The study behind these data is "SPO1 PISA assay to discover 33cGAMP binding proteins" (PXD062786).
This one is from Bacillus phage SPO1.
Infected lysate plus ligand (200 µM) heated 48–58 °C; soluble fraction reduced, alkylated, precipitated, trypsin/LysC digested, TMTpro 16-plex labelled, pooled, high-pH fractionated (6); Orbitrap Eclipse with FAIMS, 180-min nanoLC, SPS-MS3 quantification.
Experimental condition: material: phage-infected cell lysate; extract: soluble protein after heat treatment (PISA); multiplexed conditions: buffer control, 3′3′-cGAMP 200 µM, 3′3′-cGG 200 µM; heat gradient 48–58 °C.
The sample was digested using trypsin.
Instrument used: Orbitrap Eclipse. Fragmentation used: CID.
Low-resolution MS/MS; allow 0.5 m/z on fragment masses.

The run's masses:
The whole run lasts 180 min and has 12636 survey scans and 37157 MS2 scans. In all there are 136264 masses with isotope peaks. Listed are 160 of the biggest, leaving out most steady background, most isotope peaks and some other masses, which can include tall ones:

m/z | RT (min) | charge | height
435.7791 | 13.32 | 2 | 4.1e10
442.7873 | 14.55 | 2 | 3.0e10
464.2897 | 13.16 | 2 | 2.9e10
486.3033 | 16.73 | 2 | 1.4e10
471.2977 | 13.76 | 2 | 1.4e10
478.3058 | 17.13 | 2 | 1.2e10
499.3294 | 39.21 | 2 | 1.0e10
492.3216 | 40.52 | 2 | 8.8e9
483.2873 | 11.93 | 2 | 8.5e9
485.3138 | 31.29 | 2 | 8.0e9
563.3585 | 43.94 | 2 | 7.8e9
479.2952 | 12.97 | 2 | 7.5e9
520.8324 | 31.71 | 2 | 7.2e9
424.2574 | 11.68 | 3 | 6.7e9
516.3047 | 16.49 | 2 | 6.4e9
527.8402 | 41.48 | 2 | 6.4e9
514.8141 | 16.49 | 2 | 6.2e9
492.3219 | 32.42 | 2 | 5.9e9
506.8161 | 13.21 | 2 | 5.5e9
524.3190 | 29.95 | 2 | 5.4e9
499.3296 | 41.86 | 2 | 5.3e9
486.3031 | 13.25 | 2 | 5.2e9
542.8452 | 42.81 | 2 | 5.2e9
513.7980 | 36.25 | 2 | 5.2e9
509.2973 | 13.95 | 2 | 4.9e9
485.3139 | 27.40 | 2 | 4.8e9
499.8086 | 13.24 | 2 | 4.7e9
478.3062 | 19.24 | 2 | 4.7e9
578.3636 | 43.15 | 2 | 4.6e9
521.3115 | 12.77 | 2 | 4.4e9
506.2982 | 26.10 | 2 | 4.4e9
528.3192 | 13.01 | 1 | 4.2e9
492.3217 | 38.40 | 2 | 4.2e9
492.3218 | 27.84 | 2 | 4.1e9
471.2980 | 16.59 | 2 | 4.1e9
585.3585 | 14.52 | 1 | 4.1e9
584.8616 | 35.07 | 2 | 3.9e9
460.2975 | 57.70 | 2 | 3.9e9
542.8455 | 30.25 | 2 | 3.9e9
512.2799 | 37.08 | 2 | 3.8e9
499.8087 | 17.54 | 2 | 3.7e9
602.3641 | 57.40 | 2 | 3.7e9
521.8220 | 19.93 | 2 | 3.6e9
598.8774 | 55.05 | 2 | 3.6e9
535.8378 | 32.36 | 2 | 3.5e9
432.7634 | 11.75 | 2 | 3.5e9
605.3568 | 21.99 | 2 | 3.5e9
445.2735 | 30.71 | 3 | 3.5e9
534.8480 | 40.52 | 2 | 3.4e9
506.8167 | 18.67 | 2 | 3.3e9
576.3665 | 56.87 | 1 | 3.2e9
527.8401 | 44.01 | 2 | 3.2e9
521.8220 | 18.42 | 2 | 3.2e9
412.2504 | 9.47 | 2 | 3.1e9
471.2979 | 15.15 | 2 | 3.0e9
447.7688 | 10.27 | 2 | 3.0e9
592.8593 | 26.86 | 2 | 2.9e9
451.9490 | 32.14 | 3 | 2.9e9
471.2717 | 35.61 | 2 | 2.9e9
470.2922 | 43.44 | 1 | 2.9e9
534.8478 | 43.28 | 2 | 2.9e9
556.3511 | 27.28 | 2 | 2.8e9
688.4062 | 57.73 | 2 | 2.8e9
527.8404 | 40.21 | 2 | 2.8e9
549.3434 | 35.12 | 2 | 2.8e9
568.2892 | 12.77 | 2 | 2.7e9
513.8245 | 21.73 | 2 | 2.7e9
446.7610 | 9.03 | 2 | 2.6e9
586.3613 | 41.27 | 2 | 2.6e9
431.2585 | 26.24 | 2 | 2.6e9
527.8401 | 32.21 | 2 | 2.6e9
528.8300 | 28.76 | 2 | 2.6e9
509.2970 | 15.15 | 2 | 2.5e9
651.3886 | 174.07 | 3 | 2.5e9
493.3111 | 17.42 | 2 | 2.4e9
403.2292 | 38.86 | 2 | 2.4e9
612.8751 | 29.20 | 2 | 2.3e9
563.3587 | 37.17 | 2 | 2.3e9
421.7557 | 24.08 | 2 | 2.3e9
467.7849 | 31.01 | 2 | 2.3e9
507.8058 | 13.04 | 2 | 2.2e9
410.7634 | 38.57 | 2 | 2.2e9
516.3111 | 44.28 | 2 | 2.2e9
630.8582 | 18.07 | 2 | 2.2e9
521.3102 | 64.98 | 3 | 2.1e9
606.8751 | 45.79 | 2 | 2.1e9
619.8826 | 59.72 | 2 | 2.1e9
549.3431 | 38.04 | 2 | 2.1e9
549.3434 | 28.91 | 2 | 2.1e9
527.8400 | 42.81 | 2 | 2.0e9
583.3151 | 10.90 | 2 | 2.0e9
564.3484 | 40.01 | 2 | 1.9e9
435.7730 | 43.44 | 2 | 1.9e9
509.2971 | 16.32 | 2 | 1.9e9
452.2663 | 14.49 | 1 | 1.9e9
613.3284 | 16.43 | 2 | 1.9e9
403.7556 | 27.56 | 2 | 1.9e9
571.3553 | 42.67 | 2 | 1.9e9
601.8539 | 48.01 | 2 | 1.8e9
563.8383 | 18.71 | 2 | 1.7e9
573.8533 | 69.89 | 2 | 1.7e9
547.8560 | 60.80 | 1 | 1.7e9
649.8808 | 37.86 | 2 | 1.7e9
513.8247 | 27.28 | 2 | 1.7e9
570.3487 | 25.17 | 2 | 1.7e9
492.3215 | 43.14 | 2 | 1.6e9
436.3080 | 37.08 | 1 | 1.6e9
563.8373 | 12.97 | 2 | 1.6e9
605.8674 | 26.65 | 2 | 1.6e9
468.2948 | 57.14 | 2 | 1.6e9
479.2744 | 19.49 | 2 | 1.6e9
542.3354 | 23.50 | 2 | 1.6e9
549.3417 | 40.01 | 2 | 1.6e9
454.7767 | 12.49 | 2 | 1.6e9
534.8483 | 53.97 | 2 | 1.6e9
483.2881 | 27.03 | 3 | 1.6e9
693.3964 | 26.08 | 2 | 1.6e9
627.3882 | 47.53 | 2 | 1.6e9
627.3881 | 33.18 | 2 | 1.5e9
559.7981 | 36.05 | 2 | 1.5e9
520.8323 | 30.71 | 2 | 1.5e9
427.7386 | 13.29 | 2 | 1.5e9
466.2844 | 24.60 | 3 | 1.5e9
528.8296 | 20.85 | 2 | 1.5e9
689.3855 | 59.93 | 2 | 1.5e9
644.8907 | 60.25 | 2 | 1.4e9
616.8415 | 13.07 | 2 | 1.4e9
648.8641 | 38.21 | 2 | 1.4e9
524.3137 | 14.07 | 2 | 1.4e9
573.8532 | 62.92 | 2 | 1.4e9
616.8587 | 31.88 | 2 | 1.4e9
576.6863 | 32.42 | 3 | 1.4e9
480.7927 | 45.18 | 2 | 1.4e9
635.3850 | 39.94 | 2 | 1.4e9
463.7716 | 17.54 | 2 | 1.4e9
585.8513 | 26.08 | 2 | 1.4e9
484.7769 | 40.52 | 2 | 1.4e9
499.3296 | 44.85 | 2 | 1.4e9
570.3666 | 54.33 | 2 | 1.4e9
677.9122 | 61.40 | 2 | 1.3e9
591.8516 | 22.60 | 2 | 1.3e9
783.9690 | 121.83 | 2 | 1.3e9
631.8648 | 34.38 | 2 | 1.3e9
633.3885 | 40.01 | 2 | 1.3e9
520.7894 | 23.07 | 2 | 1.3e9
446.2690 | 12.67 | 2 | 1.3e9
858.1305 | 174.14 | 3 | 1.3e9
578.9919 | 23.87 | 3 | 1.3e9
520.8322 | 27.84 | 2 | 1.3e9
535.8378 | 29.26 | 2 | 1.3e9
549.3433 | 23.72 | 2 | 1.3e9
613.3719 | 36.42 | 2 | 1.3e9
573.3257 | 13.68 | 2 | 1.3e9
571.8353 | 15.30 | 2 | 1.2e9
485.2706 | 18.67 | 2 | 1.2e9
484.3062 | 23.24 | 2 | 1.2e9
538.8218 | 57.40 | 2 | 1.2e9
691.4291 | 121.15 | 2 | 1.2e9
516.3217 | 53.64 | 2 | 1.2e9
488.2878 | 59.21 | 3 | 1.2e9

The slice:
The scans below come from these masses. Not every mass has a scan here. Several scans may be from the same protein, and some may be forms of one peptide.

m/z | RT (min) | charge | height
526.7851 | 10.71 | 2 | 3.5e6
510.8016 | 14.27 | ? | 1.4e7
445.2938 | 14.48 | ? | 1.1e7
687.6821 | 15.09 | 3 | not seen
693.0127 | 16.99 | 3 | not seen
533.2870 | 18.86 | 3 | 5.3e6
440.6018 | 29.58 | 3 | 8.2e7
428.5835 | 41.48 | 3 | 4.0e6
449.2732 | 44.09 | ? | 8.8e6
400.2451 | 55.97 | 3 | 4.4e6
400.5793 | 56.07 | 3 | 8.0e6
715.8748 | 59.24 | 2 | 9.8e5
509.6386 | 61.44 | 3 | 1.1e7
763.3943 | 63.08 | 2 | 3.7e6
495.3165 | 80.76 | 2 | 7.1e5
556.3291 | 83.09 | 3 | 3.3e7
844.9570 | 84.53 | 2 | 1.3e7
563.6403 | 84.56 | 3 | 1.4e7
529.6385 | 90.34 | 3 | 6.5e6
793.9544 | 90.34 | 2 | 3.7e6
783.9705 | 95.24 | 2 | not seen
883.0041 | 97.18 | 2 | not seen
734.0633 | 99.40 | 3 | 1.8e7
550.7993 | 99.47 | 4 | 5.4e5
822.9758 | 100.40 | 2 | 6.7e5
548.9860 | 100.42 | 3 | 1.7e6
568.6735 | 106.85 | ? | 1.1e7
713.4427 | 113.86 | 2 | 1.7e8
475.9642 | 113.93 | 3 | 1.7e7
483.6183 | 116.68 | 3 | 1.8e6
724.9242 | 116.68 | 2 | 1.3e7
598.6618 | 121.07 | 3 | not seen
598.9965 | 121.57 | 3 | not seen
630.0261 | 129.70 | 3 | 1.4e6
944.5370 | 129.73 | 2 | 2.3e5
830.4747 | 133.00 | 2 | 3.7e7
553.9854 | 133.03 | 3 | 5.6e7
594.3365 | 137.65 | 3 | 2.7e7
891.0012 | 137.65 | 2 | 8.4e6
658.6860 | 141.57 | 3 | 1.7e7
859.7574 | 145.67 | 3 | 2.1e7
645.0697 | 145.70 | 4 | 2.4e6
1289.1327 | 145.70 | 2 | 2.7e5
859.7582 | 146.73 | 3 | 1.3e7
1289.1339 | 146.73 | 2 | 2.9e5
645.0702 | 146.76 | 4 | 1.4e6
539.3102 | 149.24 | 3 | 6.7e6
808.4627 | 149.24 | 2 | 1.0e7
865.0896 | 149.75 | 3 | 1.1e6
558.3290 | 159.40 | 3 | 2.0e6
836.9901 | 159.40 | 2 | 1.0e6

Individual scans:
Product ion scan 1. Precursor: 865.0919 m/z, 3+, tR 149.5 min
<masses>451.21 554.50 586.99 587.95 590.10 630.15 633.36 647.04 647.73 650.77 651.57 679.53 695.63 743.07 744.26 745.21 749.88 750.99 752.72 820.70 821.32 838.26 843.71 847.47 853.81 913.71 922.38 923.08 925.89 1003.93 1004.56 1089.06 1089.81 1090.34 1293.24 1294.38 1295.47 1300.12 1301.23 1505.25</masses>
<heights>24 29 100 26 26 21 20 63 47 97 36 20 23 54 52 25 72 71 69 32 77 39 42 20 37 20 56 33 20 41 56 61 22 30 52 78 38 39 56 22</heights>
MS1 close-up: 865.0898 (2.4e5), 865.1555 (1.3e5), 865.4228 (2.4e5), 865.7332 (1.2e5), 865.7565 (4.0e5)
Peak identities: y5 at 586.99 | y6 +M[Dioxidation] at 749.88 | y9 +PEI at 1089.06 | y11 +PN at 1300.12 | y11²⁺ at 650.77 | y16²⁺ at 925.89 | b3 +[TMTpro]-DPI at 630.15 | b7²⁺ at 554.50 | b8²⁺ +A at 590.10 | b9 +N at 1293.24 | b10²⁺ +P at 695.63 | b11²⁺ +N at 752.72 | b14²⁺ +PEI at 922.38 | b15²⁺ +M[Dioxidation] at 1003.93 | b4 or y13²⁺ at 743.07 | b14-H2O²⁺ or b14-NH3²⁺ at 913.71 | y5 isotope at 587.95
Suggested sequence: [TMTpro]-DPIIFAM[Oxidation]ANPNPEIM[Dioxidation]PEDAR, 0.40 or none of these, 0.60

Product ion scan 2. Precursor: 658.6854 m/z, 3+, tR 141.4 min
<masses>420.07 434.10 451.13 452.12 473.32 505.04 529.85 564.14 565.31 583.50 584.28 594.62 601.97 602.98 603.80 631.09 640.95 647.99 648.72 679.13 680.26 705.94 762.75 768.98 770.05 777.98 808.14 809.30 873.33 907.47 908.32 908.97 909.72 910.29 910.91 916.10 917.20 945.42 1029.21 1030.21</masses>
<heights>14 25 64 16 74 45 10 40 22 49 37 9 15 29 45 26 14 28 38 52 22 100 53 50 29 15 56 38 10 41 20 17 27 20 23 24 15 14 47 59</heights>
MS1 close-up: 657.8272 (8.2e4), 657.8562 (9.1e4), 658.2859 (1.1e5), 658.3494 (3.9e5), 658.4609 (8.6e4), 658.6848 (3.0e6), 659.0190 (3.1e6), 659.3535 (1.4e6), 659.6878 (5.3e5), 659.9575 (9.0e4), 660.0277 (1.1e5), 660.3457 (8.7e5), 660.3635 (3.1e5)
Peak identities: y1 +K[TMTpro] at 451.13 | y2 +L at 564.14 | y3 +D at 679.13 | y4 +E at 808.14 | y5 +H at 945.42 | y5²⁺ at 473.32 | y6²⁺ +L at 529.85 | y7²⁺ +F at 603.80 | y10²⁺ +YAD at 777.98 | b1 +[TMTpro]-D at 420.07 | b4 +YAD at 768.98 | b5 +F at 916.10 | b6 +L at 1029.21 | b7²⁺ +H at 583.50 | b8²⁺ +E at 648.72 | b9²⁺ +D at 705.94 | b10²⁺ +L at 762.75 | y1-NH3 at 434.10 | y1 isotope at 452.12 | y3 isotope at 680.26 | b4 isotope at 770.05 | b5 isotope at 917.20
Suggested sequence: [TMTpro]-DYADFLHEDLK[TMTpro], 0.99

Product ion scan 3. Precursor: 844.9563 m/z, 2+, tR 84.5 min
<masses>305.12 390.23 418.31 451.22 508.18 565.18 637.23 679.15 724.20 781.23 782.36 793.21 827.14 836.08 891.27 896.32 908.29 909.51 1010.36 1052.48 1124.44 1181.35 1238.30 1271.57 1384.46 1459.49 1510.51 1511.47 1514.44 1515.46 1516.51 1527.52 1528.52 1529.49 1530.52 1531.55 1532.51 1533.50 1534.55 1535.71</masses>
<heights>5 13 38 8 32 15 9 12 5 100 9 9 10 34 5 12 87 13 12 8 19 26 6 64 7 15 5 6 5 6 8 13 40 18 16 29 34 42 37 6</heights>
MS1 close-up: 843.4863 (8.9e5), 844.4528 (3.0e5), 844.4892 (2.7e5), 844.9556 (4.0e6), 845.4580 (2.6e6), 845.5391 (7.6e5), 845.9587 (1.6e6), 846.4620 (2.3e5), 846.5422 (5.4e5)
Peak identities: y1 +K[TMTpro] at 451.22 | y2 +G at 508.18 | y3 +E at 637.23 | y4 +S at 724.20 | y5 +G at 781.23 | y6 +D at 896.32 | y7 +N at 1010.36 | y8 +N at 1124.44 | y9 +F at 1271.57 | b1 +[TMTpro]-I at 418.31 | b2 +F at 565.18 | b3 +N at 679.15 | b4 +N at 793.21 | b5 +D at 908.29 | b7 +GS at 1052.48 | b8 +E at 1181.35 | b9 +G at 1238.30 | b5-NH3 at 891.27 | a1 at 390.23 | p-H2O²⁺ at 836.08 | y5 isotope at 782.36
Suggested sequence: [TMTpro]-IFNNDGSEGK[TMTpro], 0.99

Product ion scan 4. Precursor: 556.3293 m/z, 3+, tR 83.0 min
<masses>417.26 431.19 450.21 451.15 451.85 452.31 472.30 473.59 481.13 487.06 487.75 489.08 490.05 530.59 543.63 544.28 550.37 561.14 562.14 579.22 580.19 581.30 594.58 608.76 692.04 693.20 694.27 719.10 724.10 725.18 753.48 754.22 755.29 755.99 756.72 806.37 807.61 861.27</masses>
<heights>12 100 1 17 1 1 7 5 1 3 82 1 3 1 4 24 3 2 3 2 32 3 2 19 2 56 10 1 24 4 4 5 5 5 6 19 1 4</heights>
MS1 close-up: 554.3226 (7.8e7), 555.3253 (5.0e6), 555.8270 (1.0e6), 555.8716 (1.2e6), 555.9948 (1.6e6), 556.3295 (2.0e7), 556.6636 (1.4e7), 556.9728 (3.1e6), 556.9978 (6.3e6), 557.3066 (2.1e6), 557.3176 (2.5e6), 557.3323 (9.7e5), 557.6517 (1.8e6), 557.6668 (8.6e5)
Peak identities: y1 +K[TMTpro] at 451.15 | y2 +E at 580.19 | y3 +I at 693.20 | y4 +I at 806.37 | y5²⁺ +H at 472.30 | b2 +[TMTpro]-NA at 490.05 | b3 +A at 561.14 | b4 +Y at 724.10 | b5 +H at 861.27 | b5²⁺ at 431.19 | b6²⁺ +I at 487.75 | b7²⁺ +I at 544.28 | b8²⁺ +E at 608.76 | y2-H2O at 562.14 | y2 isotope at 581.30 | y3 isotope at 694.27 | b4 isotope at 725.18
Suggested sequence: [TMTpro]-NAAYHIIEK[TMTpro], 0.99

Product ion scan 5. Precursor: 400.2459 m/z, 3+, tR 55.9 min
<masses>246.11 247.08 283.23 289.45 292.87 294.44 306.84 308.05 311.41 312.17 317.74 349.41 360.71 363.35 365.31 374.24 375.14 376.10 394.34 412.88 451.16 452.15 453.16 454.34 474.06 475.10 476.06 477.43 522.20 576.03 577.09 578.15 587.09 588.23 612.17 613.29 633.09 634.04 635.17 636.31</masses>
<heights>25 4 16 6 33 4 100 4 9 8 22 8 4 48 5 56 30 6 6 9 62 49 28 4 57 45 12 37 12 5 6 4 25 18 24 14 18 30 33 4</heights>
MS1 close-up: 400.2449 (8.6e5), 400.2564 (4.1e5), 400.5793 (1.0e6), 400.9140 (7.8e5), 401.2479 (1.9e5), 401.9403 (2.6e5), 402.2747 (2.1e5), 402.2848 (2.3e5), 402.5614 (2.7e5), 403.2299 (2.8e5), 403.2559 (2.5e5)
Peak identities: y2 +AR at 246.11 | y4 +VE at 474.06 | y5 +I at 587.09 | b3 +[TMTpro]-IGH at 612.17 | b3²⁺ at 306.84 | b4²⁺ +I at 363.35 | b5²⁺ +V at 412.88 | b6²⁺ +E at 477.43
Suggested sequence: [TMTpro]-IGHIVEAR, 0.95

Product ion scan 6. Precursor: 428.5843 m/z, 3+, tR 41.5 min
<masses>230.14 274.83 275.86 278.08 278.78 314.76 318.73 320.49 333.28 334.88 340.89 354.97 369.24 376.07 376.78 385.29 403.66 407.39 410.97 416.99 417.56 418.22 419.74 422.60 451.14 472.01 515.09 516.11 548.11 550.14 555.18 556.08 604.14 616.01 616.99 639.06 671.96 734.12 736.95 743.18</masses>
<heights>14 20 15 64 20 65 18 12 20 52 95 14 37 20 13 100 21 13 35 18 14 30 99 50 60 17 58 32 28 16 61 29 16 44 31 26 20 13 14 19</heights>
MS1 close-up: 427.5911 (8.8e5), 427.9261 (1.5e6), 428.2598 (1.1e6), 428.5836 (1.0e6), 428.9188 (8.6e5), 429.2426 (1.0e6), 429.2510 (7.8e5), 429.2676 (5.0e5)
Peak identities: y4 at 515.09 | y5 +T at 616.01 | b2²⁺ +[TMTpro]-LH at 278.08 | b3²⁺ +I at 334.88 | b4²⁺ +T at 385.29 | b4-H2O²⁺ at 376.07 | b1 or y3 at 418.22 | b2 or b7²⁺ at 555.18 | p-H2O³⁺ at 422.60
Suggested sequence: [TMTpro]-LHITPNER, 0.85 or none of these, 0.15

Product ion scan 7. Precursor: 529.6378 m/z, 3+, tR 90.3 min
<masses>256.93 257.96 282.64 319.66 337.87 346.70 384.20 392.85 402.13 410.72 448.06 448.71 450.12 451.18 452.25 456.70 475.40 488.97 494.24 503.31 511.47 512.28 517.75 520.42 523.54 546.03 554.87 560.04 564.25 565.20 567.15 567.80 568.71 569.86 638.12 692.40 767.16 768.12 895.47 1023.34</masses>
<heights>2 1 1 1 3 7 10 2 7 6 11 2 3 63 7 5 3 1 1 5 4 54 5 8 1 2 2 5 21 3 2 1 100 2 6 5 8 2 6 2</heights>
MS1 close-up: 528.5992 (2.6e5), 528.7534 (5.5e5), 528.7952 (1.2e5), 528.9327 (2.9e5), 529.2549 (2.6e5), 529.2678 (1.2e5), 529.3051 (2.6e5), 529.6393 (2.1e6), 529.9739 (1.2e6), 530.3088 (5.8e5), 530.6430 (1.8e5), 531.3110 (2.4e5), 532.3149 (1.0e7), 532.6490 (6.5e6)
Peak identities: y1 +K[TMTpro] at 451.18 | y2 +L at 564.25 | y3 +Q at 692.40 | y3²⁺ at 346.70 | y4²⁺ +Q at 410.72 | y5²⁺ +E at 475.40 | b2 +[TMTpro]-DF at 567.15 | b3 +A at 638.12 | b4 +E at 767.16 | b4²⁺ at 384.20 | b5 +Q at 895.47 | b5²⁺ at 448.06 | b6 +Q at 1023.34 | b6²⁺ at 512.28 | b7²⁺ +L at 568.71 | b6-H2O²⁺ at 503.31 | y1 isotope at 452.25 | y2 isotope at 565.20 | b4 isotope at 768.12
Suggested sequence: [TMTpro]-DFAEQQLK[TMTpro], 0.99

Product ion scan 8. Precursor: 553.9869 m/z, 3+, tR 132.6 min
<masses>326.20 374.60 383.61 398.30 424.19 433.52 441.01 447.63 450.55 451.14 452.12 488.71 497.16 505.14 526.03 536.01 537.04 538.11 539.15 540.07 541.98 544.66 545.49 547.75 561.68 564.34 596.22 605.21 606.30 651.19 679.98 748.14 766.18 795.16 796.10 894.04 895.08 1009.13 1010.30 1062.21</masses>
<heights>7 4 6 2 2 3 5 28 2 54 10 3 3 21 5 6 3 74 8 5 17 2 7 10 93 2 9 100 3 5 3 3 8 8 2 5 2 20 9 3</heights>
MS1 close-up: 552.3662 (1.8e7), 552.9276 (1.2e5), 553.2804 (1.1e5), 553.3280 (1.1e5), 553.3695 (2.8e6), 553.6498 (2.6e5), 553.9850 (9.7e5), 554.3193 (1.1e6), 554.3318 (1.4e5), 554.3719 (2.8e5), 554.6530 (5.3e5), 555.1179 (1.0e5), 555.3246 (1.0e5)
Peak identities: y1 +K[TMTpro] at 451.14 | y2 +S at 538.11 | y3 +L at 651.19 | y3²⁺ at 326.20 | y4 +D at 766.18 | y4²⁺ at 383.61 | b3 +[TMTpro]-FVE at 679.98 | b4 +D at 795.16 | b5²⁺ +V at 447.63 | b6 +D at 1009.13 | b6²⁺ at 505.14 | b7²⁺ +L at 561.68 | y4-H2O²⁺ at 374.60 | b8-H2O²⁺ or y8-NH3²⁺ at 596.22 | b8²⁺ or y8²⁺ at 605.21 | p-H2O³⁺ at 547.75 | y2 isotope at 539.15 | b4 isotope at 796.10 | b6 isotope at 1010.30
Suggested sequence: [TMTpro]-FVEDVDLSK[TMTpro], 0.99

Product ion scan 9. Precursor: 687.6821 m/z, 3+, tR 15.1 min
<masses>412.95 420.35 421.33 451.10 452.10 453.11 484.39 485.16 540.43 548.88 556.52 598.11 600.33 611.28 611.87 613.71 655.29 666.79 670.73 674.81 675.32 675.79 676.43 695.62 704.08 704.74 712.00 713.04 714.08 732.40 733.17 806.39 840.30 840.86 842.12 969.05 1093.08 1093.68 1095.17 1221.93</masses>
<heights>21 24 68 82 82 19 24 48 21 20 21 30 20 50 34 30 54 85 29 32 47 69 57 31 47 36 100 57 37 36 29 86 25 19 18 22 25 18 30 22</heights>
Peak identities: y1 +K[TMTpro] at 451.10 | y2 +M[Oxidation] at 598.11 | y3 +G at 655.29 | y4 +G at 712.00 | y5 +Q at 840.30 | y6²⁺ +Q at 485.16 | y7²⁺ +Q at 548.88 | y8²⁺ +E at 613.71 | b7²⁺ at 611.28 | b8²⁺ +Q at 675.79 | b9²⁺ +G at 704.08 | b10²⁺ +G at 732.40 | y4 isotope at 713.04
Suggested sequence: [TMTpro]-M[Oxidation]QQQEQQQGGM[Oxidation]K[TMTpro], 0.99

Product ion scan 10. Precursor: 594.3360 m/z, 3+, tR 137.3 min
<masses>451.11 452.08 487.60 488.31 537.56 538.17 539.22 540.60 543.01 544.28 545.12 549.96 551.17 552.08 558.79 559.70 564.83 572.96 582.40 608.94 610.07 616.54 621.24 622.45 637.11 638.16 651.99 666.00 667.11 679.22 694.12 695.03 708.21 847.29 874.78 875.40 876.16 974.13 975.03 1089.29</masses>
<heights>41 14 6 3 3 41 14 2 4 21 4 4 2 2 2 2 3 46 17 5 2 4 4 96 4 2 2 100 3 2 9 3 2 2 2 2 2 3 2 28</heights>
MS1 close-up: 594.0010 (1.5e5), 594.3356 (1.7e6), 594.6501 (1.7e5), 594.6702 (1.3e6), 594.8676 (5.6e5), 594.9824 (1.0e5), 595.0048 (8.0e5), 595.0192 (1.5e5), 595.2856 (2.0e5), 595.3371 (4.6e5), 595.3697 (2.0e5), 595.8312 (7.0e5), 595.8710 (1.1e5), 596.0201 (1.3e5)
Peak identities: y1 +K[TMTpro] at 451.11 | y2 +S at 538.17 | y3 +V at 637.11 | y4 +G at 694.12 | b5 at 974.13 | b5²⁺ at 487.60 | b6²⁺ +L at 544.28 | b7²⁺ +G at 572.96 | b8²⁺ +V at 622.45 | b9²⁺ +S at 666.00 | y1 isotope at 452.08 | y2 isotope at 539.22 | y3 isotope at 638.16 | y4 isotope at 695.03 | b5 isotope at 975.03
Suggested sequence: [TMTpro]-DYYEVLGVSK[TMTpro], 0.99

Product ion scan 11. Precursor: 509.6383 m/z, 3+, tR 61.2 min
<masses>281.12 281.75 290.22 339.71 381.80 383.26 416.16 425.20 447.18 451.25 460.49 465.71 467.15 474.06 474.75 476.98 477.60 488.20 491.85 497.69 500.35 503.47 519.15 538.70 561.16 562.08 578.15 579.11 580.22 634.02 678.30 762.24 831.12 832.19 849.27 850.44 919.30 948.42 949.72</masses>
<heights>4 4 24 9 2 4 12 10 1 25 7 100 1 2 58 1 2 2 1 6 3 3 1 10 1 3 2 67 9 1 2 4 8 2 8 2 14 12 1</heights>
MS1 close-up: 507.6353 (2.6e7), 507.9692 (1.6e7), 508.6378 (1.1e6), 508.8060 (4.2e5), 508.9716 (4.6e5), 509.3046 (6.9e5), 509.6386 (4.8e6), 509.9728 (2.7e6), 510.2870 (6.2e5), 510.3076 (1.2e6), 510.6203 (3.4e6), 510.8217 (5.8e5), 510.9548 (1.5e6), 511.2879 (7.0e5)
Peak identities: y1 +K[TMTpro] at 451.25 | y2 +Q at 579.11 | y2²⁺ at 290.22 | y3 +V at 678.30 | y3²⁺ at 339.71 | y4²⁺ +S at 383.26 | b2 +[TMTpro]-TI at 519.15 | b4 +DQ at 762.24 | b4²⁺ at 381.80 | b5 +S at 849.27 | b5²⁺ at 425.20 | b6 +V at 948.42 | b6²⁺ at 474.75 | b7²⁺ +Q at 538.70 | b5-H2O²⁺ at 416.16 | b6-H2O²⁺ at 465.71 | p-H2O³⁺ at 503.47 | y2 isotope at 580.22 | b5 isotope at 850.44
Suggested sequence: [TMTpro]-TIDQSVQK[TMTpro], 0.99

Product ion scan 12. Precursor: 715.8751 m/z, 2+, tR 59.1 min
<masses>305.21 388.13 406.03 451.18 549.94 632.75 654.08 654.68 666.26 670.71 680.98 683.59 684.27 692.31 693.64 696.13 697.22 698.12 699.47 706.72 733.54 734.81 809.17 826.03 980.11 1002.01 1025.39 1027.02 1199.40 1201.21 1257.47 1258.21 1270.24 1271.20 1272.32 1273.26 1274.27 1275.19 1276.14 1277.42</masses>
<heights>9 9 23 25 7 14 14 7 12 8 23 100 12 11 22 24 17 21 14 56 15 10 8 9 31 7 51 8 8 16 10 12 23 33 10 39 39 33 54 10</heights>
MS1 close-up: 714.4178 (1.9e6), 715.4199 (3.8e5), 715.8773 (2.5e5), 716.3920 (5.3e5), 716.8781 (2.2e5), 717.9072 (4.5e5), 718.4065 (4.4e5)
Peak identities: y3 +YIR at 451.18 | y6 +ASS at 696.13 | y9 +AEE at 1025.39 | b1 +[TMTpro]-T at 406.03 | b7 at 980.11 | p-H2O²⁺ at 706.72
Suggested sequence: [TMTpro]-TAEEASSYIR, 0.85 or none of these, 0.15

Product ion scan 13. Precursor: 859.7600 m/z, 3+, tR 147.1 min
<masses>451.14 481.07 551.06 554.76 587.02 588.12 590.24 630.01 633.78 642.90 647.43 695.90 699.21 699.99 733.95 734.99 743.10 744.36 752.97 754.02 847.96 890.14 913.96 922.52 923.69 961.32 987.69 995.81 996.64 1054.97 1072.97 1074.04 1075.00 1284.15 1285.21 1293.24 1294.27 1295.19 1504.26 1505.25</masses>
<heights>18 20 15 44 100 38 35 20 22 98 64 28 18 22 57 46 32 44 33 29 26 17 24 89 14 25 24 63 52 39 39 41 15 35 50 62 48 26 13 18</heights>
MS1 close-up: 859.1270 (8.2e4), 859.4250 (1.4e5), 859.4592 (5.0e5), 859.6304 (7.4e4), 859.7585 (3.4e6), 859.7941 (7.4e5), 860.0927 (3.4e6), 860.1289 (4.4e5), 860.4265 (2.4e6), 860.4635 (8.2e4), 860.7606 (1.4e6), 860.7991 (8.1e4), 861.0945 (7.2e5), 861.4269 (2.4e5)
Peak identities: y5 at 587.02 | y6 +M[Oxidation] at 733.95 | y11 at 1284.15 | y11²⁺ at 642.90 | y12²⁺ +N at 699.99 | b3 +[TMTpro]-DPI at 630.01 | b4 +I at 743.10 | b5 +F at 890.14 | b6 +A at 961.32 | b6²⁺ at 481.07 | b9 +M[Oxidation]AN at 1293.24 | b10²⁺ +P at 695.90 | b11²⁺ +N at 752.97 | b14²⁺ +PEI at 922.52 | b15²⁺ +M[Oxidation] at 995.81 | y5 isotope at 588.12 | b9 isotope at 1294.27
Suggested sequence: [TMTpro]-DPIIFAM[Oxidation]ANPNPEIM[Oxidation]PEDAR, 0.99

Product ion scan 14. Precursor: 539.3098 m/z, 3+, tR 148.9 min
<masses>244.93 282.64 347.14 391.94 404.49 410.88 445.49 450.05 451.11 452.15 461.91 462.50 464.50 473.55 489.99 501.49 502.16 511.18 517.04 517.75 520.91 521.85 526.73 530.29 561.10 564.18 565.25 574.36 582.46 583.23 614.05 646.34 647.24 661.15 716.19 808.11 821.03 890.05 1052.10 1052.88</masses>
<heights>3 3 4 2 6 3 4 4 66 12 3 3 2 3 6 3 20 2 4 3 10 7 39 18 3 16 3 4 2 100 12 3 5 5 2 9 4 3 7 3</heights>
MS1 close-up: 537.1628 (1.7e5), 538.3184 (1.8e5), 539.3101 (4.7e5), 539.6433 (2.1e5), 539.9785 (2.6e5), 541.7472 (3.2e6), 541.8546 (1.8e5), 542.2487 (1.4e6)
Peak identities: y1 +K[TMTpro] at 451.11 | y2 +L at 564.18 | y2²⁺ at 282.64 | y3²⁺ +E at 347.14 | b3 +[TMTpro]-QDL at 661.15 | b6²⁺ +FDE at 526.73 | b7²⁺ +L at 583.23 | b4 or y4 at 808.11 | y1 isotope at 452.15 | y2 isotope at 565.25
Suggested sequence: [TMTpro]-QDLFDELK[TMTpro], 0.99

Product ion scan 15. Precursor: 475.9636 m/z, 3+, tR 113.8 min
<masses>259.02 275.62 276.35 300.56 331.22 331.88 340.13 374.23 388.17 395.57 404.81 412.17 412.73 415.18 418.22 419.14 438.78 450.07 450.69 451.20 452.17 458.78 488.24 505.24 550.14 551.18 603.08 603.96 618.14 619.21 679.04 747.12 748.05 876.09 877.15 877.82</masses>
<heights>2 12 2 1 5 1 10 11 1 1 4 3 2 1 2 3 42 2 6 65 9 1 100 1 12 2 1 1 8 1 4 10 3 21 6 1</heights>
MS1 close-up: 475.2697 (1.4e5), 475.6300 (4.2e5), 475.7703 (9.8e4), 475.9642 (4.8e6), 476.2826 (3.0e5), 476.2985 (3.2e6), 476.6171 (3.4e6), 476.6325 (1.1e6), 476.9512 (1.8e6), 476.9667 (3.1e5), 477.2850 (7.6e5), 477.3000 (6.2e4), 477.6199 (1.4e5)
Peak identities: y1 +K[TMTpro] at 451.20 | y2 +V at 550.14 | y2²⁺ at 275.62 | y3 +E at 679.04 | y3²⁺ at 340.13 | y4²⁺ +E at 404.81 | b3 +[TMTpro]-ISI at 618.14 | b4 +E at 747.12 | b4²⁺ at 374.23 | b5 +E at 876.09 | b5²⁺ at 438.78 | b6²⁺ +V at 488.24 | y1 isotope at 452.17 | y2 isotope at 551.18 | b3 isotope at 619.21 | b4 isotope at 748.05 | b5 isotope at 877.15
Suggested sequence: [TMTpro]-ISIEEVK[TMTpro], 0.99

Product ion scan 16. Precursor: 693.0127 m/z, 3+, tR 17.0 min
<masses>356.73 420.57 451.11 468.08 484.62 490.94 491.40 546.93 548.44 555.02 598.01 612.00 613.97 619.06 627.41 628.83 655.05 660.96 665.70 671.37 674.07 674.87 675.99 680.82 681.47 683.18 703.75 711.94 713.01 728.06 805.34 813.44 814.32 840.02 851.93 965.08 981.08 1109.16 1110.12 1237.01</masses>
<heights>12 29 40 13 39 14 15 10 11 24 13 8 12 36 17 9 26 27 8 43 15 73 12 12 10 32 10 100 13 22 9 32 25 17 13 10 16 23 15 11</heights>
Against scan 9, this peptide measures about 15.99 Da heavier. Shared peaks include scan 9's y1, y2, y3, y4, y5 and y7²⁺. Moved by the same mass, divided by the ion's charge: that scan's b7²⁺ to 619.06.
Peak identities: y1 +K[TMTpro] at 451.11 | y2 +M[Oxidation] at 598.01 | y3 +G at 655.05 | y4 +G at 711.94 | y5 +Q at 840.02 | y5²⁺ at 420.57 | y6²⁺ +Q at 484.62 | y7²⁺ +Q at 548.44 | y11²⁺ at 805.34 | b1 +[TMTpro]-M[Dioxidation] at 468.08 | b4 +QQQ at 851.93 | b5 +E at 981.08 | b6 +Q at 1109.16 | b6²⁺ at 555.02 | b7²⁺ +Q at 619.06 | b8²⁺ +Q at 683.18 | b11²⁺ +GGM[Oxidation] at 813.44 | b8-H2O²⁺ at 674.07 | y4 isotope at 713.01 | b6 isotope at 1110.12
Suggested sequence: [TMTpro]-M[Dioxidation]QQQEQQQGGM[Oxidation]K[TMTpro], 0.90

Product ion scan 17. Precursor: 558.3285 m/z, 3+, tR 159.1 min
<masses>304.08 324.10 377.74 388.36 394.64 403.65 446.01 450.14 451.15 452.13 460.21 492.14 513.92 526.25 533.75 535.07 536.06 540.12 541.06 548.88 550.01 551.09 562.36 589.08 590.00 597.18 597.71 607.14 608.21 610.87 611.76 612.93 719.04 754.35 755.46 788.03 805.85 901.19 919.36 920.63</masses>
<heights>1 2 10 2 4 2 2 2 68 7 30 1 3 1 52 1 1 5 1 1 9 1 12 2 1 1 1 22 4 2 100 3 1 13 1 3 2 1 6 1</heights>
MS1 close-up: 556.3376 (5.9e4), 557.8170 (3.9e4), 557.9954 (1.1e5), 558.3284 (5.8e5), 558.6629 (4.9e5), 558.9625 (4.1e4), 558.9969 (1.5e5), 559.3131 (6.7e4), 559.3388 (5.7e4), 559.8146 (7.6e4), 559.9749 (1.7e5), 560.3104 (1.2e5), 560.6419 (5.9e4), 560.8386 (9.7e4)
Peak identities: y1 +K[TMTpro] at 451.15 | y3 +GV at 607.14 | y4 +F at 754.35 | y4²⁺ at 377.74 | b5²⁺ at 403.65 | b6 +I at 919.36 | b6²⁺ at 460.21 | b7²⁺ +F at 533.75 | b8²⁺ +G at 562.36 | b9²⁺ +V at 611.76 | b5-H2O²⁺ at 394.64 | y1 isotope at 452.13 | y3 isotope at 608.21 | y4 isotope at 755.46
Suggested sequence: [TMTpro]-DAVESIFGVK[TMTpro], 0.99

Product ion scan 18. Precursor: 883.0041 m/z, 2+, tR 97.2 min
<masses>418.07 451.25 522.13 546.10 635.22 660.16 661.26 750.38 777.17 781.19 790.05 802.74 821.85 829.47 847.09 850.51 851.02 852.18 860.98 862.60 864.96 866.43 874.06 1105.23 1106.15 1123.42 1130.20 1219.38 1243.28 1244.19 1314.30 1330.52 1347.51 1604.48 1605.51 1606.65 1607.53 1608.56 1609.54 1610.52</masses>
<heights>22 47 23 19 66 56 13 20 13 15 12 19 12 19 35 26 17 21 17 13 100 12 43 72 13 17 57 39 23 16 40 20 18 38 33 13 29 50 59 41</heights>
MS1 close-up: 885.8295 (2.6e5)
Peak identities: y1 +K[TMTpro] at 451.25 | y2 +A at 522.13 | y3 +I at 635.22 | y4 +D at 750.38 | y7 +PEE at 1105.23 | y8 +N at 1219.38 | y9 +Q at 1347.51 | b1 +[TMTpro]-L at 418.07 | b2 +Q at 546.10 | b3 +N at 660.16 | b7 at 1130.20 | b8 +I at 1243.28 | b9 +A at 1314.30 | y9-NH3 at 1330.52 | p-H2O²⁺ at 874.06 | b3 isotope at 661.26 | y7 isotope at 1106.15 | b8 isotope at 1244.19
Suggested sequence: [TMTpro]-LQNPEEDIAK[TMTpro], 0.99

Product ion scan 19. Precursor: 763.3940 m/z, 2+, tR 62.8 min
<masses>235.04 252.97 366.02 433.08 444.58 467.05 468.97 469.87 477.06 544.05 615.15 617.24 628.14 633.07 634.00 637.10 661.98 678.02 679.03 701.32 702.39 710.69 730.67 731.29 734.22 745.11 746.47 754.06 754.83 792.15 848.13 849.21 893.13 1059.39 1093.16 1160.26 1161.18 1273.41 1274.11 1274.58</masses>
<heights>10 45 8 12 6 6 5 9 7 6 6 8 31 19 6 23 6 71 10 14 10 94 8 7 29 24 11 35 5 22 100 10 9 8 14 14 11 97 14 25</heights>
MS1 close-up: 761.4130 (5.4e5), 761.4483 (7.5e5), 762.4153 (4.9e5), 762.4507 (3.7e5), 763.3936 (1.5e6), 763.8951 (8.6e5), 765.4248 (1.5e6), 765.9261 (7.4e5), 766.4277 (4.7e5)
Peak identities: y2 +M[Oxidation]S at 252.97 | y3 +I at 366.02 | y4 +T at 467.05 | y6 +PN at 678.02 | y7 +N at 792.15 | y8 +T at 893.13 | y10 +SI at 1093.16 | b1 +[TMTpro]-Q at 433.08 | b3 +SI at 633.07 | b4 +T at 734.22 | b5 +N at 848.13 | b7 +PN at 1059.39 | b8 +T at 1160.26 | b9 +I at 1273.41 | b3-H2O at 615.15 | p-H2O²⁺ at 754.06 | b3 isotope at 634.00 | y6 isotope at 679.03 | b5 isotope at 849.21 | b8 isotope at 1161.18
Suggested sequence: [TMTpro]-QSITNPNTIM[Oxidation]S, 0.99

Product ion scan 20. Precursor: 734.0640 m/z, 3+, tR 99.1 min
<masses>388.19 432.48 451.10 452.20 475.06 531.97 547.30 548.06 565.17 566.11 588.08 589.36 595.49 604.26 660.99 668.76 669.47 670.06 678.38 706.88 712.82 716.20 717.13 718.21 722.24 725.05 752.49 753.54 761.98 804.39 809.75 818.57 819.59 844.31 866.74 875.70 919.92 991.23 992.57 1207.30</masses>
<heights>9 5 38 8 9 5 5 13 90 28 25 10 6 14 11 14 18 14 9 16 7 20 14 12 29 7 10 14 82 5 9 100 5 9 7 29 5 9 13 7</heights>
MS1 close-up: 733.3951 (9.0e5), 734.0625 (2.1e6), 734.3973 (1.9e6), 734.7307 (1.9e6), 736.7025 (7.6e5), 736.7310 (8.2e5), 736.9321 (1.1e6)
Peak identities: y1 +K[TMTpro] at 451.10 | y2 +N at 565.17 | y5²⁺ +EGL at 432.48 | y13²⁺ at 919.92 | b2 +[TMTpro]-GL at 475.06 | b3 +I at 588.08 | b4 +Q at 716.20 | b5 +Q at 844.31 | b6 +M[Oxidation] at 991.23 | b8 +TD at 1207.30 | b8²⁺ at 604.26 | b9²⁺ +E at 668.76 | b11²⁺ +EG at 761.98 | b12²⁺ +L at 818.57 | b13²⁺ +N at 875.70 | y2-NH3 at 548.06 | y9-NH3²⁺ or y9-H2O²⁺ at 670.06 | y3 or y9²⁺ at 678.38 | y1 isotope at 452.20 | y2 isotope at 566.11
Suggested sequence: [TMTpro]-GLIQQM[Oxidation]TDEEGLNK[TMTpro], 0.99

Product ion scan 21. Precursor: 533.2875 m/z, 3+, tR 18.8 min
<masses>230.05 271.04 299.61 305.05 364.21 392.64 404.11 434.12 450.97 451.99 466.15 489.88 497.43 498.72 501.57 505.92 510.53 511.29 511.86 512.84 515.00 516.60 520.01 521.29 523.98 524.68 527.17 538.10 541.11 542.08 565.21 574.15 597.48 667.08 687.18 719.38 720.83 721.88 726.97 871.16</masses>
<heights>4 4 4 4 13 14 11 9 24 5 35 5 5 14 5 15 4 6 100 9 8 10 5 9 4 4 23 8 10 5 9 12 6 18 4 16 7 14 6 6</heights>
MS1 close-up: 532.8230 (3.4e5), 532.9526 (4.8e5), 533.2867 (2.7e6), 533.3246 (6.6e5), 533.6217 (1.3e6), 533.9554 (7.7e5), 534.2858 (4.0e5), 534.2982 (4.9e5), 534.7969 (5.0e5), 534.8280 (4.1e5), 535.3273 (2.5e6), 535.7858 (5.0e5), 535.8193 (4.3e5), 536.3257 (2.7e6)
Peak identities: y1 +K[TMTpro] at 450.97 | y2 +S at 538.10 | y3 +E at 667.08 | y5 +GM[Oxidation] at 871.16 | y8²⁺ +HGE at 597.48 | b1 +[TMTpro]-V at 404.11 | b2 +H at 541.11 | b2²⁺ at 271.04 | b3²⁺ +G at 299.61 | b4 +E at 726.97 | b4²⁺ at 364.21 | b5²⁺ +G at 392.64 | b6²⁺ +M[Oxidation] at 466.15 | b8²⁺ +ES at 574.15 | y1-NH3 at 434.12 | b8-H2O²⁺ at 565.21 | p-H2O³⁺ at 527.17 | y1 isotope at 451.99 | b2 isotope at 542.08
Suggested sequence: [TMTpro]-VHGEGM[Oxidation]ESK[TMTpro], 0.99

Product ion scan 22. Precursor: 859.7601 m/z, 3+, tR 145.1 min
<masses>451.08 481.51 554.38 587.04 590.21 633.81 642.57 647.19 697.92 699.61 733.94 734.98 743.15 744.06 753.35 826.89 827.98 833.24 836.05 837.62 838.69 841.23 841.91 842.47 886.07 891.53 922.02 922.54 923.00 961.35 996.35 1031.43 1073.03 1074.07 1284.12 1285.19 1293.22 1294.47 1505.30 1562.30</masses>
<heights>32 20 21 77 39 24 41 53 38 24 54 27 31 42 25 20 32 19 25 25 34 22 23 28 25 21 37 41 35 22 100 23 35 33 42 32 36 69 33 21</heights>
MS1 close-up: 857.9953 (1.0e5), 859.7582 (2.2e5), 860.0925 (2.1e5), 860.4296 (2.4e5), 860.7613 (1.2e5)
Same precursor as scan 13, but 2 min earlier. Shared peaks include that scan's b6, b9, b14²⁺, y5, y6, y11, y11²⁺ and y12²⁺.
Peak identities: y5 at 587.04 | y6 +M[Oxidation] at 733.94 | y9 +PEI at 1073.03 | y11 +PN at 1284.12 | y11²⁺ at 642.57 | y12²⁺ +N at 699.61 | b4 at 743.15 | b6 +FA at 961.35 | b7²⁺ +M[Oxidation] at 554.38 | b9 +AN at 1293.22 | b14²⁺ at 922.54 | b15²⁺ +M[Oxidation] at 996.35 | y11-H2O²⁺ or y11-NH3²⁺ at 633.81 | y11 isotope at 1285.19
Suggested sequence: [TMTpro]-DPIIFAM[Oxidation]ANPNPEIM[Oxidation]PEDAR, 0.90

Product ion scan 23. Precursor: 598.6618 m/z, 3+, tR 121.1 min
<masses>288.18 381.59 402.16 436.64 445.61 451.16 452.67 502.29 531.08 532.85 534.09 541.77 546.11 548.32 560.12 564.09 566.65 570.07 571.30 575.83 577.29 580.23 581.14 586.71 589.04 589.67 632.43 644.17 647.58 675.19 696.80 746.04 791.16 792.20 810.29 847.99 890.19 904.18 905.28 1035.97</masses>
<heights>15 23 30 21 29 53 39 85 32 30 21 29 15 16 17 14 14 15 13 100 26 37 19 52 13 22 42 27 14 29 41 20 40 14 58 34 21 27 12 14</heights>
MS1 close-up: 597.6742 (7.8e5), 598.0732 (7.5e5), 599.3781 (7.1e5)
Peak identities: y2 +LR at 288.18 | y3 +N at 402.16 | y4 +E at 531.08 | y5 +L at 644.17 | y6 +M[Oxidation] at 791.16 | y7 +L at 904.18 | y7²⁺ at 452.67 | y9²⁺ +SQ at 560.12 | b2 +[TMTpro]-LQ at 546.11 | b3 +E at 675.19 | b5 +SQ at 890.19 | b6²⁺ +L at 502.29 | b7²⁺ +M[Oxidation] at 575.83 | b8²⁺ +L at 632.43 | b9²⁺ +E at 696.80 | b11²⁺ +NL at 810.29 | b7-H2O²⁺ at 566.65 | y6 isotope at 792.20 | y7 isotope at 905.28
Suggested sequence: [TMTpro]-LQESQLM[Oxidation]LENLR, 0.99

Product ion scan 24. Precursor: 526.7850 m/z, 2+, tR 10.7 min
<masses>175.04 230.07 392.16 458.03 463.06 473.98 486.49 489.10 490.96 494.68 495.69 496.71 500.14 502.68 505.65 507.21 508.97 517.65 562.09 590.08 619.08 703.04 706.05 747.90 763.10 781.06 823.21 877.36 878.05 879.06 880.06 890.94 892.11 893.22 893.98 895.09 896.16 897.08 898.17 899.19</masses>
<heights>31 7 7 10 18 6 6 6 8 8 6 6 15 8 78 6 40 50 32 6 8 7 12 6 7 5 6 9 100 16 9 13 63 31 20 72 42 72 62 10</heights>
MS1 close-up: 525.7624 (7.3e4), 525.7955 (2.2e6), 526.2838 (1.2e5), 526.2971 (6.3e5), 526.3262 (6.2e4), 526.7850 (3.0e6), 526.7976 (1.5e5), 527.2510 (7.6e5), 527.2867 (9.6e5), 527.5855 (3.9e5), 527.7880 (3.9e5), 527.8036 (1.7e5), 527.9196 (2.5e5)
Peak identities: y1 +R at 175.04 | y5 at 490.96 | y6 +V at 590.08 | b1 +[TMTpro]-S at 392.16 | b2 +A at 463.06 | b3 +V at 562.09 | b4 +G at 619.08 | b5 +S at 706.05 | b6 +G at 763.10 | b7 +D at 878.05 | y5-NH3 at 473.98 | p-H2O²⁺ at 517.65 | b7 isotope at 879.06
Suggested sequence: [TMTpro]-SAVGSGDR, 0.99

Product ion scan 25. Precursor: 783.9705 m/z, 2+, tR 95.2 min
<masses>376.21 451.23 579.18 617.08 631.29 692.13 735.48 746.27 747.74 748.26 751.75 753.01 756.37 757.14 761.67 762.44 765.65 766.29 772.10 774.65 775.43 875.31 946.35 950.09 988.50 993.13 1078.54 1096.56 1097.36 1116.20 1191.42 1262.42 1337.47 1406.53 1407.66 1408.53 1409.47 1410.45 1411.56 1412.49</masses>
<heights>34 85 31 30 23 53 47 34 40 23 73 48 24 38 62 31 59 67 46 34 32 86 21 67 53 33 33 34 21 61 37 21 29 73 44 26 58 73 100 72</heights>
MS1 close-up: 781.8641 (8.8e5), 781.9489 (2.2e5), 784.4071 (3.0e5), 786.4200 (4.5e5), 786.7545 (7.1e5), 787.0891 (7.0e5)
Peak identities: y1 +K[TMTpro] at 451.23 | y2 +Q at 579.18 | y3 +L at 692.13 | y5 +EE at 950.09 | y6 +Q at 1078.54 | y7 +L at 1191.42 | b1 +[TMTpro]-A at 376.21 | b3 +LQ at 617.08 | b4 +E at 746.27 | b5 +E at 875.31 | b6 +L at 988.50 | p-H2O²⁺ at 774.65
Suggested sequence: [TMTpro]-ALQEELQK[TMTpro], 0.99

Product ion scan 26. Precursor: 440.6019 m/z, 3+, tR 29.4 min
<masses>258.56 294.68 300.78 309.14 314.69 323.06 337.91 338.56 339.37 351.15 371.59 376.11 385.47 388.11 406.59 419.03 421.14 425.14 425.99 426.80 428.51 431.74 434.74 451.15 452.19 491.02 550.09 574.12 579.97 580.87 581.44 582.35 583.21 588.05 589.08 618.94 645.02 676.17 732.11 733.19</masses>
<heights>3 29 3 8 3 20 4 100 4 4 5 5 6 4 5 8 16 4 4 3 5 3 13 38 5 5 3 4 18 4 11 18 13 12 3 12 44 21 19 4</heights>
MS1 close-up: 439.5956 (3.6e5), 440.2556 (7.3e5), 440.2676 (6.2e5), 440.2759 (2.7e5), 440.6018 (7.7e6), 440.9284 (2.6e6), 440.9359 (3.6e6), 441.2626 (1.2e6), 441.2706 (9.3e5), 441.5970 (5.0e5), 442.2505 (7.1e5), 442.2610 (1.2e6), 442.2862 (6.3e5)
Peak identities: y1 +K[TMTpro] at 451.15 | y2 +H at 588.05 | y2²⁺ at 294.68 | b4 at 618.94 | b5 +L at 732.11 | y1 isotope at 452.19 | y2 isotope at 589.08 | b5 isotope at 733.19
Suggested sequence: [TMTpro]-EAGGLHK[TMTpro], 0.45 or [TMTpro]-Q[Deamidated]GAGLHK[TMTpro], 0.15 or none of these, 0.40
More than one sequence is compatible with the scan.

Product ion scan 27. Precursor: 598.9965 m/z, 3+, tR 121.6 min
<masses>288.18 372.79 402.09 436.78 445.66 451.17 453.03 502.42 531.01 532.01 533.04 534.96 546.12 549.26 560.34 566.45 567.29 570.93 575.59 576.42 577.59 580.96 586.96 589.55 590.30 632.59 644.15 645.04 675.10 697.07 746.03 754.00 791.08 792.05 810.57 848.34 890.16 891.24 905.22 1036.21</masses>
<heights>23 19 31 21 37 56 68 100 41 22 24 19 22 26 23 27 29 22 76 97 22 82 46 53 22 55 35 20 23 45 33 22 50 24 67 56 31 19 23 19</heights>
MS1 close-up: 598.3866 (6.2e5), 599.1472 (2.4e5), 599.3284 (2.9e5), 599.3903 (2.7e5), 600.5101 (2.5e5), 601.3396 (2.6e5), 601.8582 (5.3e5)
Peak identities: y2 +LR at 288.18 | y3 +N at 402.09 | y4 +E at 531.01 | y5 +L at 644.15 | y6 +M[Oxidation] at 791.08 | y7²⁺ +L at 453.03 | y9²⁺ +SQ at 560.34 | b2 +[TMTpro]-LQ at 546.12 | b3 +E at 675.10 | b5 +SQ at 890.16 | b6²⁺ +L at 502.42 | b7²⁺ +M[Oxidation] at 575.59 | b8²⁺ +L at 632.59 | b9²⁺ +E at 697.07 | b10²⁺ +N at 754.00 | b11²⁺ +L at 810.57 | y6 isotope at 792.05 | b5 isotope at 891.24
Suggested sequence: [TMTpro]-LQESQLM[Oxidation]LENLR with an M+1 precursor, 0.99

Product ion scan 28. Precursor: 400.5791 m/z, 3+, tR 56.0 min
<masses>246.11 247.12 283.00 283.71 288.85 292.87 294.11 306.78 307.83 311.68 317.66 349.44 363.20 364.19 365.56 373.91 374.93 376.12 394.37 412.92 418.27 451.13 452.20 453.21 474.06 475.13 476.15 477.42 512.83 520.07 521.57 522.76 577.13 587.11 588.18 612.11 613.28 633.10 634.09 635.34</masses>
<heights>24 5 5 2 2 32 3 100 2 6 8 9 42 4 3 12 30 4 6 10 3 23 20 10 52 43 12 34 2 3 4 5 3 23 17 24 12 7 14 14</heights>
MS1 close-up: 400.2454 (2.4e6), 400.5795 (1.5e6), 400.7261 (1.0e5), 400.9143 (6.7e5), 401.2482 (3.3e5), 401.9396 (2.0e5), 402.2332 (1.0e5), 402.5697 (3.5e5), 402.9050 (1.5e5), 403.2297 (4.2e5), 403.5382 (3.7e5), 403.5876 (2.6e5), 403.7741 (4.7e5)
Peak identities: y2 +AR at 246.11 | y3 +E at 374.93 | y4 +V at 474.06 | y5 +I at 587.11 | b1 +[TMTpro]-I at 418.27 | b3 +GH at 612.11 | b3²⁺ at 306.78 | b4²⁺ +I at 363.20 | b5²⁺ +V at 412.92 | b6²⁺ +E at 477.42 | b7²⁺ +A at 512.83 | y3 isotope at 376.12 | b3 isotope at 613.28
Suggested sequence: [TMTpro]-IGHIVEAR with an M+1 precursor, 0.99

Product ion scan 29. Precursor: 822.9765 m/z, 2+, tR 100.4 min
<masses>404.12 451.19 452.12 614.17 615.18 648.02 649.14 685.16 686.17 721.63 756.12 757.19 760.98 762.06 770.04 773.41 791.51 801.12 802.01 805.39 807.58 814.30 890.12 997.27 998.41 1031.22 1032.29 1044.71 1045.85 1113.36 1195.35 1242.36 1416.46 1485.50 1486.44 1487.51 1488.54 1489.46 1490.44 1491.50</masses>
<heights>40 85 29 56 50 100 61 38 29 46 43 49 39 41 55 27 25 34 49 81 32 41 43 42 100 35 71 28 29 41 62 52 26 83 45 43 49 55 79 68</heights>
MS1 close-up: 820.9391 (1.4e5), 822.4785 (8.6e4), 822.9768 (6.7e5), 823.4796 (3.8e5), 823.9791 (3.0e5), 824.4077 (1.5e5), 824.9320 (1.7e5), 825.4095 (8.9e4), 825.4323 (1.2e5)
Peak identities: y1 +K[TMTpro] at 451.19 | y2 +Y at 614.17 | y3 +A at 685.16 | y4 +A at 756.12 | y6 +IQ at 997.27 | b1 +[TMTpro]-V at 404.12 | b3 +ED at 648.02 | b4 +I at 760.98 | b7 +QAA at 1031.22 | y1 isotope at 452.12
Suggested sequence: [TMTpro]-VEDIQAAYK[TMTpro], 0.99

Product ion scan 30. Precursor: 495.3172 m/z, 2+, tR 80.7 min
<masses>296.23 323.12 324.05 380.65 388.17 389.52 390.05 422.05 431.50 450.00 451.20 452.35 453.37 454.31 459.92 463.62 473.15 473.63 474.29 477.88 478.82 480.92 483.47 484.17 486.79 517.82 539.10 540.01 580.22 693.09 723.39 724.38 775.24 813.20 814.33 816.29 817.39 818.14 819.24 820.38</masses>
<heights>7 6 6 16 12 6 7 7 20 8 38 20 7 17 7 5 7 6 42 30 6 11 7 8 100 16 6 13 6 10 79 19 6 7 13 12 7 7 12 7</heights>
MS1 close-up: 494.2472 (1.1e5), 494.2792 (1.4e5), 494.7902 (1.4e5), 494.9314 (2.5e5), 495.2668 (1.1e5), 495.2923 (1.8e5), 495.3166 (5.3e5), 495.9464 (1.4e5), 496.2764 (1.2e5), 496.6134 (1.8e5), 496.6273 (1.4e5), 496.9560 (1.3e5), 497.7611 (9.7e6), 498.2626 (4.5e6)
Peak identities: none made
Suggested sequence: none found

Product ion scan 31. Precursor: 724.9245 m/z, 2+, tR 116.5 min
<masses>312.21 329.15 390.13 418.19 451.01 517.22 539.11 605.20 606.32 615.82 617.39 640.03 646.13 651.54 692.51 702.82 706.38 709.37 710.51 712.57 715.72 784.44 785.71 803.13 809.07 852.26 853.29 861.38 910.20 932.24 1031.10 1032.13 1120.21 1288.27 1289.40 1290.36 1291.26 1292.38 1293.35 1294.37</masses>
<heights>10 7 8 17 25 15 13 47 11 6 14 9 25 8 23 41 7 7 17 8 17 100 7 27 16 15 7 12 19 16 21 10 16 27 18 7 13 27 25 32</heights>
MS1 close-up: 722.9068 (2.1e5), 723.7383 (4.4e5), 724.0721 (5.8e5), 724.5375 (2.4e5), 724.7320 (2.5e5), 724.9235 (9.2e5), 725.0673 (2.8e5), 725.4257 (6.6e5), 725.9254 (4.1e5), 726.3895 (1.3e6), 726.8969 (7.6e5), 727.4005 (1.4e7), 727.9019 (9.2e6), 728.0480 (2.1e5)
Peak identities: y3 +PGR at 329.15 | y5 +PI at 539.11 | y6 +T at 640.03 | y7 +Y at 803.13 | y8 +E at 932.24 | y9 +V at 1031.10 | b1 +[TMTpro]-L at 418.19 | b2 +V at 517.22 | b3 +E at 646.13 | b4 +Y at 809.07 | b5 +T at 910.20 | b7 +PI at 1120.21 | a1 at 390.13 | p-H2O²⁺ at 715.72 | y9 isotope at 1032.13
Suggested sequence: [TMTpro]-LVEYTPIPGR, 0.99

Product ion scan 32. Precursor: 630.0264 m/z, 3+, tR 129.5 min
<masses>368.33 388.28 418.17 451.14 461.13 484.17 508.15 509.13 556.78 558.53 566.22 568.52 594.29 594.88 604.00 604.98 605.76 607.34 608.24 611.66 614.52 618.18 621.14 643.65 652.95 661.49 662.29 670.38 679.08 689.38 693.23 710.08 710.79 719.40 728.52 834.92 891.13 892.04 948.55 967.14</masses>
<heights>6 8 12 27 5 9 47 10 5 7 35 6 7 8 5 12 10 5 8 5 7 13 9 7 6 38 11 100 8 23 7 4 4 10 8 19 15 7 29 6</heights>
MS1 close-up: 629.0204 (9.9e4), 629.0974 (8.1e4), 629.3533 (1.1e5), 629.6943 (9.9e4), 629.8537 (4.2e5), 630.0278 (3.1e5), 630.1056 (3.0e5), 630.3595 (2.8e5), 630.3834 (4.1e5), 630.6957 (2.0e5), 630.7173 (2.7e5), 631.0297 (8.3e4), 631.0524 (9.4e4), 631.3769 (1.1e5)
Peak identities: y1 +K[TMTpro] at 451.14 | y2 +D at 566.22 | y3 +L at 679.08 | y5²⁺ +NQ at 461.13 | b6²⁺ at 484.17 | b9²⁺ +NQL at 661.49
Suggested sequence: [TMTpro]-EYLSAVNQLDK[TMTpro], 0.99

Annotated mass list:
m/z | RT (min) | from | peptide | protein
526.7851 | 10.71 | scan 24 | [TMTpro]-SAVGSGDR | -
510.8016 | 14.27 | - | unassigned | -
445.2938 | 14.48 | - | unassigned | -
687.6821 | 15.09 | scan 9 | [TMTpro]-M[Oxidation]QQQEQQQGGM[Oxidation]K[TMTpro] | -
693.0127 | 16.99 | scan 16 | [TMTpro]-M[Dioxidation]QQQEQQQGGM[Oxidation]K[TMTpro] | -
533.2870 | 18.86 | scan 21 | [TMTpro]-VHGEGM[Oxidation]ESK[TMTpro] | Putative gene 41 protein (O48397)
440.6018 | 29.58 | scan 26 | [TMTpro]-EAGGLHK[TMTpro] (only a guess) | -
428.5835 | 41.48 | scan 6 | [TMTpro]-LHITPNER | -
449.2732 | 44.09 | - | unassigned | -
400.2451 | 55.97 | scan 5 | [TMTpro]-IGHIVEAR | -
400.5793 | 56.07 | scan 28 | [TMTpro]-IGHIVEAR with an M+1 precursor | -
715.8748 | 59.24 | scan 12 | [TMTpro]-TAEEASSYIR | -
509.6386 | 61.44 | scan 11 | [TMTpro]-TIDQSVQK[TMTpro] | -
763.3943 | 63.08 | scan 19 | [TMTpro]-QSITNPNTIM[Oxidation]S | -
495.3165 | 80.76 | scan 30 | unassigned | -
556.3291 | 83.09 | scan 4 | [TMTpro]-NAAYHIIEK[TMTpro] | -
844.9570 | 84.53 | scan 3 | [TMTpro]-IFNNDGSEGK[TMTpro] | -
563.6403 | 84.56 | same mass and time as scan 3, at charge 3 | [TMTpro]-IFNNDGSEGK[TMTpro] | -
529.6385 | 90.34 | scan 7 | [TMTpro]-DFAEQQLK[TMTpro] | -
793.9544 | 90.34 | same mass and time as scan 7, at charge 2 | [TMTpro]-DFAEQQLK[TMTpro] | -
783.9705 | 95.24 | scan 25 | [TMTpro]-ALQEELQK[TMTpro] | -
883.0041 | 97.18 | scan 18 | [TMTpro]-LQNPEEDIAK[TMTpro] | Putative gene 41 protein (O48397)
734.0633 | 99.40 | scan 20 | [TMTpro]-GLIQQM[Oxidation]TDEEGLNK[TMTpro] | -
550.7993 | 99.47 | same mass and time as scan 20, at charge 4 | [TMTpro]-GLIQQM[Oxidation]TDEEGLNK[TMTpro] | -
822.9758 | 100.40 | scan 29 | [TMTpro]-VEDIQAAYK[TMTpro] | -
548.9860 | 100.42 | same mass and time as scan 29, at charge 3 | [TMTpro]-VEDIQAAYK[TMTpro] | -
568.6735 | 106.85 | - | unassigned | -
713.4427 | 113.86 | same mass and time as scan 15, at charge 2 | [TMTpro]-ISIEEVK[TMTpro] | -
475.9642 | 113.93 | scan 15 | [TMTpro]-ISIEEVK[TMTpro] | -
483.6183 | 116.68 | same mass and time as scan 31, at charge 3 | [TMTpro]-LVEYTPIPGR | Putative gene 41 protein (O48397)
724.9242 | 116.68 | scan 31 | [TMTpro]-LVEYTPIPGR | Putative gene 41 protein (O48397)
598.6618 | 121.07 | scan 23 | [TMTpro]-LQESQLM[Oxidation]LENLR | -
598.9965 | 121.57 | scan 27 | [TMTpro]-LQESQLM[Oxidation]LENLR with an M+1 precursor | -
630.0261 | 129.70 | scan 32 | [TMTpro]-EYLSAVNQLDK[TMTpro] | -
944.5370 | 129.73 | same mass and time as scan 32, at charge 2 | [TMTpro]-EYLSAVNQLDK[TMTpro] | -
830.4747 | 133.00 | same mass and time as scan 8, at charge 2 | [TMTpro]-FVEDVDLSK[TMTpro] | -
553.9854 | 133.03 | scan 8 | [TMTpro]-FVEDVDLSK[TMTpro] | -
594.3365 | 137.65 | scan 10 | [TMTpro]-DYYEVLGVSK[TMTpro] | -
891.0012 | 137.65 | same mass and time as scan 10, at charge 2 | [TMTpro]-DYYEVLGVSK[TMTpro] | -
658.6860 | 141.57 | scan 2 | [TMTpro]-DYADFLHEDLK[TMTpro] | -
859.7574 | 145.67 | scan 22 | [TMTpro]-DPIIFAM[Oxidation]ANPNPEIM[Oxidation]PEDAR | -
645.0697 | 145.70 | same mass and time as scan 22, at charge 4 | [TMTpro]-DPIIFAM[Oxidation]ANPNPEIM[Oxidation]PEDAR | -
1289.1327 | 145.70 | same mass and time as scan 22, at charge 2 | [TMTpro]-DPIIFAM[Oxidation]ANPNPEIM[Oxidation]PEDAR | -
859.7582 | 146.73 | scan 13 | [TMTpro]-DPIIFAM[Oxidation]ANPNPEIM[Oxidation]PEDAR | -
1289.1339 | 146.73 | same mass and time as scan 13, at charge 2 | [TMTpro]-DPIIFAM[Oxidation]ANPNPEIM[Oxidation]PEDAR | -
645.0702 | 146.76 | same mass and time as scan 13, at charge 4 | [TMTpro]-DPIIFAM[Oxidation]ANPNPEIM[Oxidation]PEDAR | -
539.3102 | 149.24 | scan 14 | [TMTpro]-QDLFDELK[TMTpro] | -
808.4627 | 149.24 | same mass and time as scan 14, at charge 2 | [TMTpro]-QDLFDELK[TMTpro] | -
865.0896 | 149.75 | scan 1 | [TMTpro]-DPIIFAM[Oxidation]ANPNPEIM[Dioxidation]PEDAR (only a guess) | -
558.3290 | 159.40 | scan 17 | [TMTpro]-DAVESIFGVK[TMTpro] | -
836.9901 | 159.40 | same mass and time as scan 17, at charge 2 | [TMTpro]-DAVESIFGVK[TMTpro] | -

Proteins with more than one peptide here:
- Scans 18, 21 and 31: 3 peptides of Putative gene 41 protein (41, O48397). These scans cover residues 11-19, 76-85 and 125-134 of its 154 residues.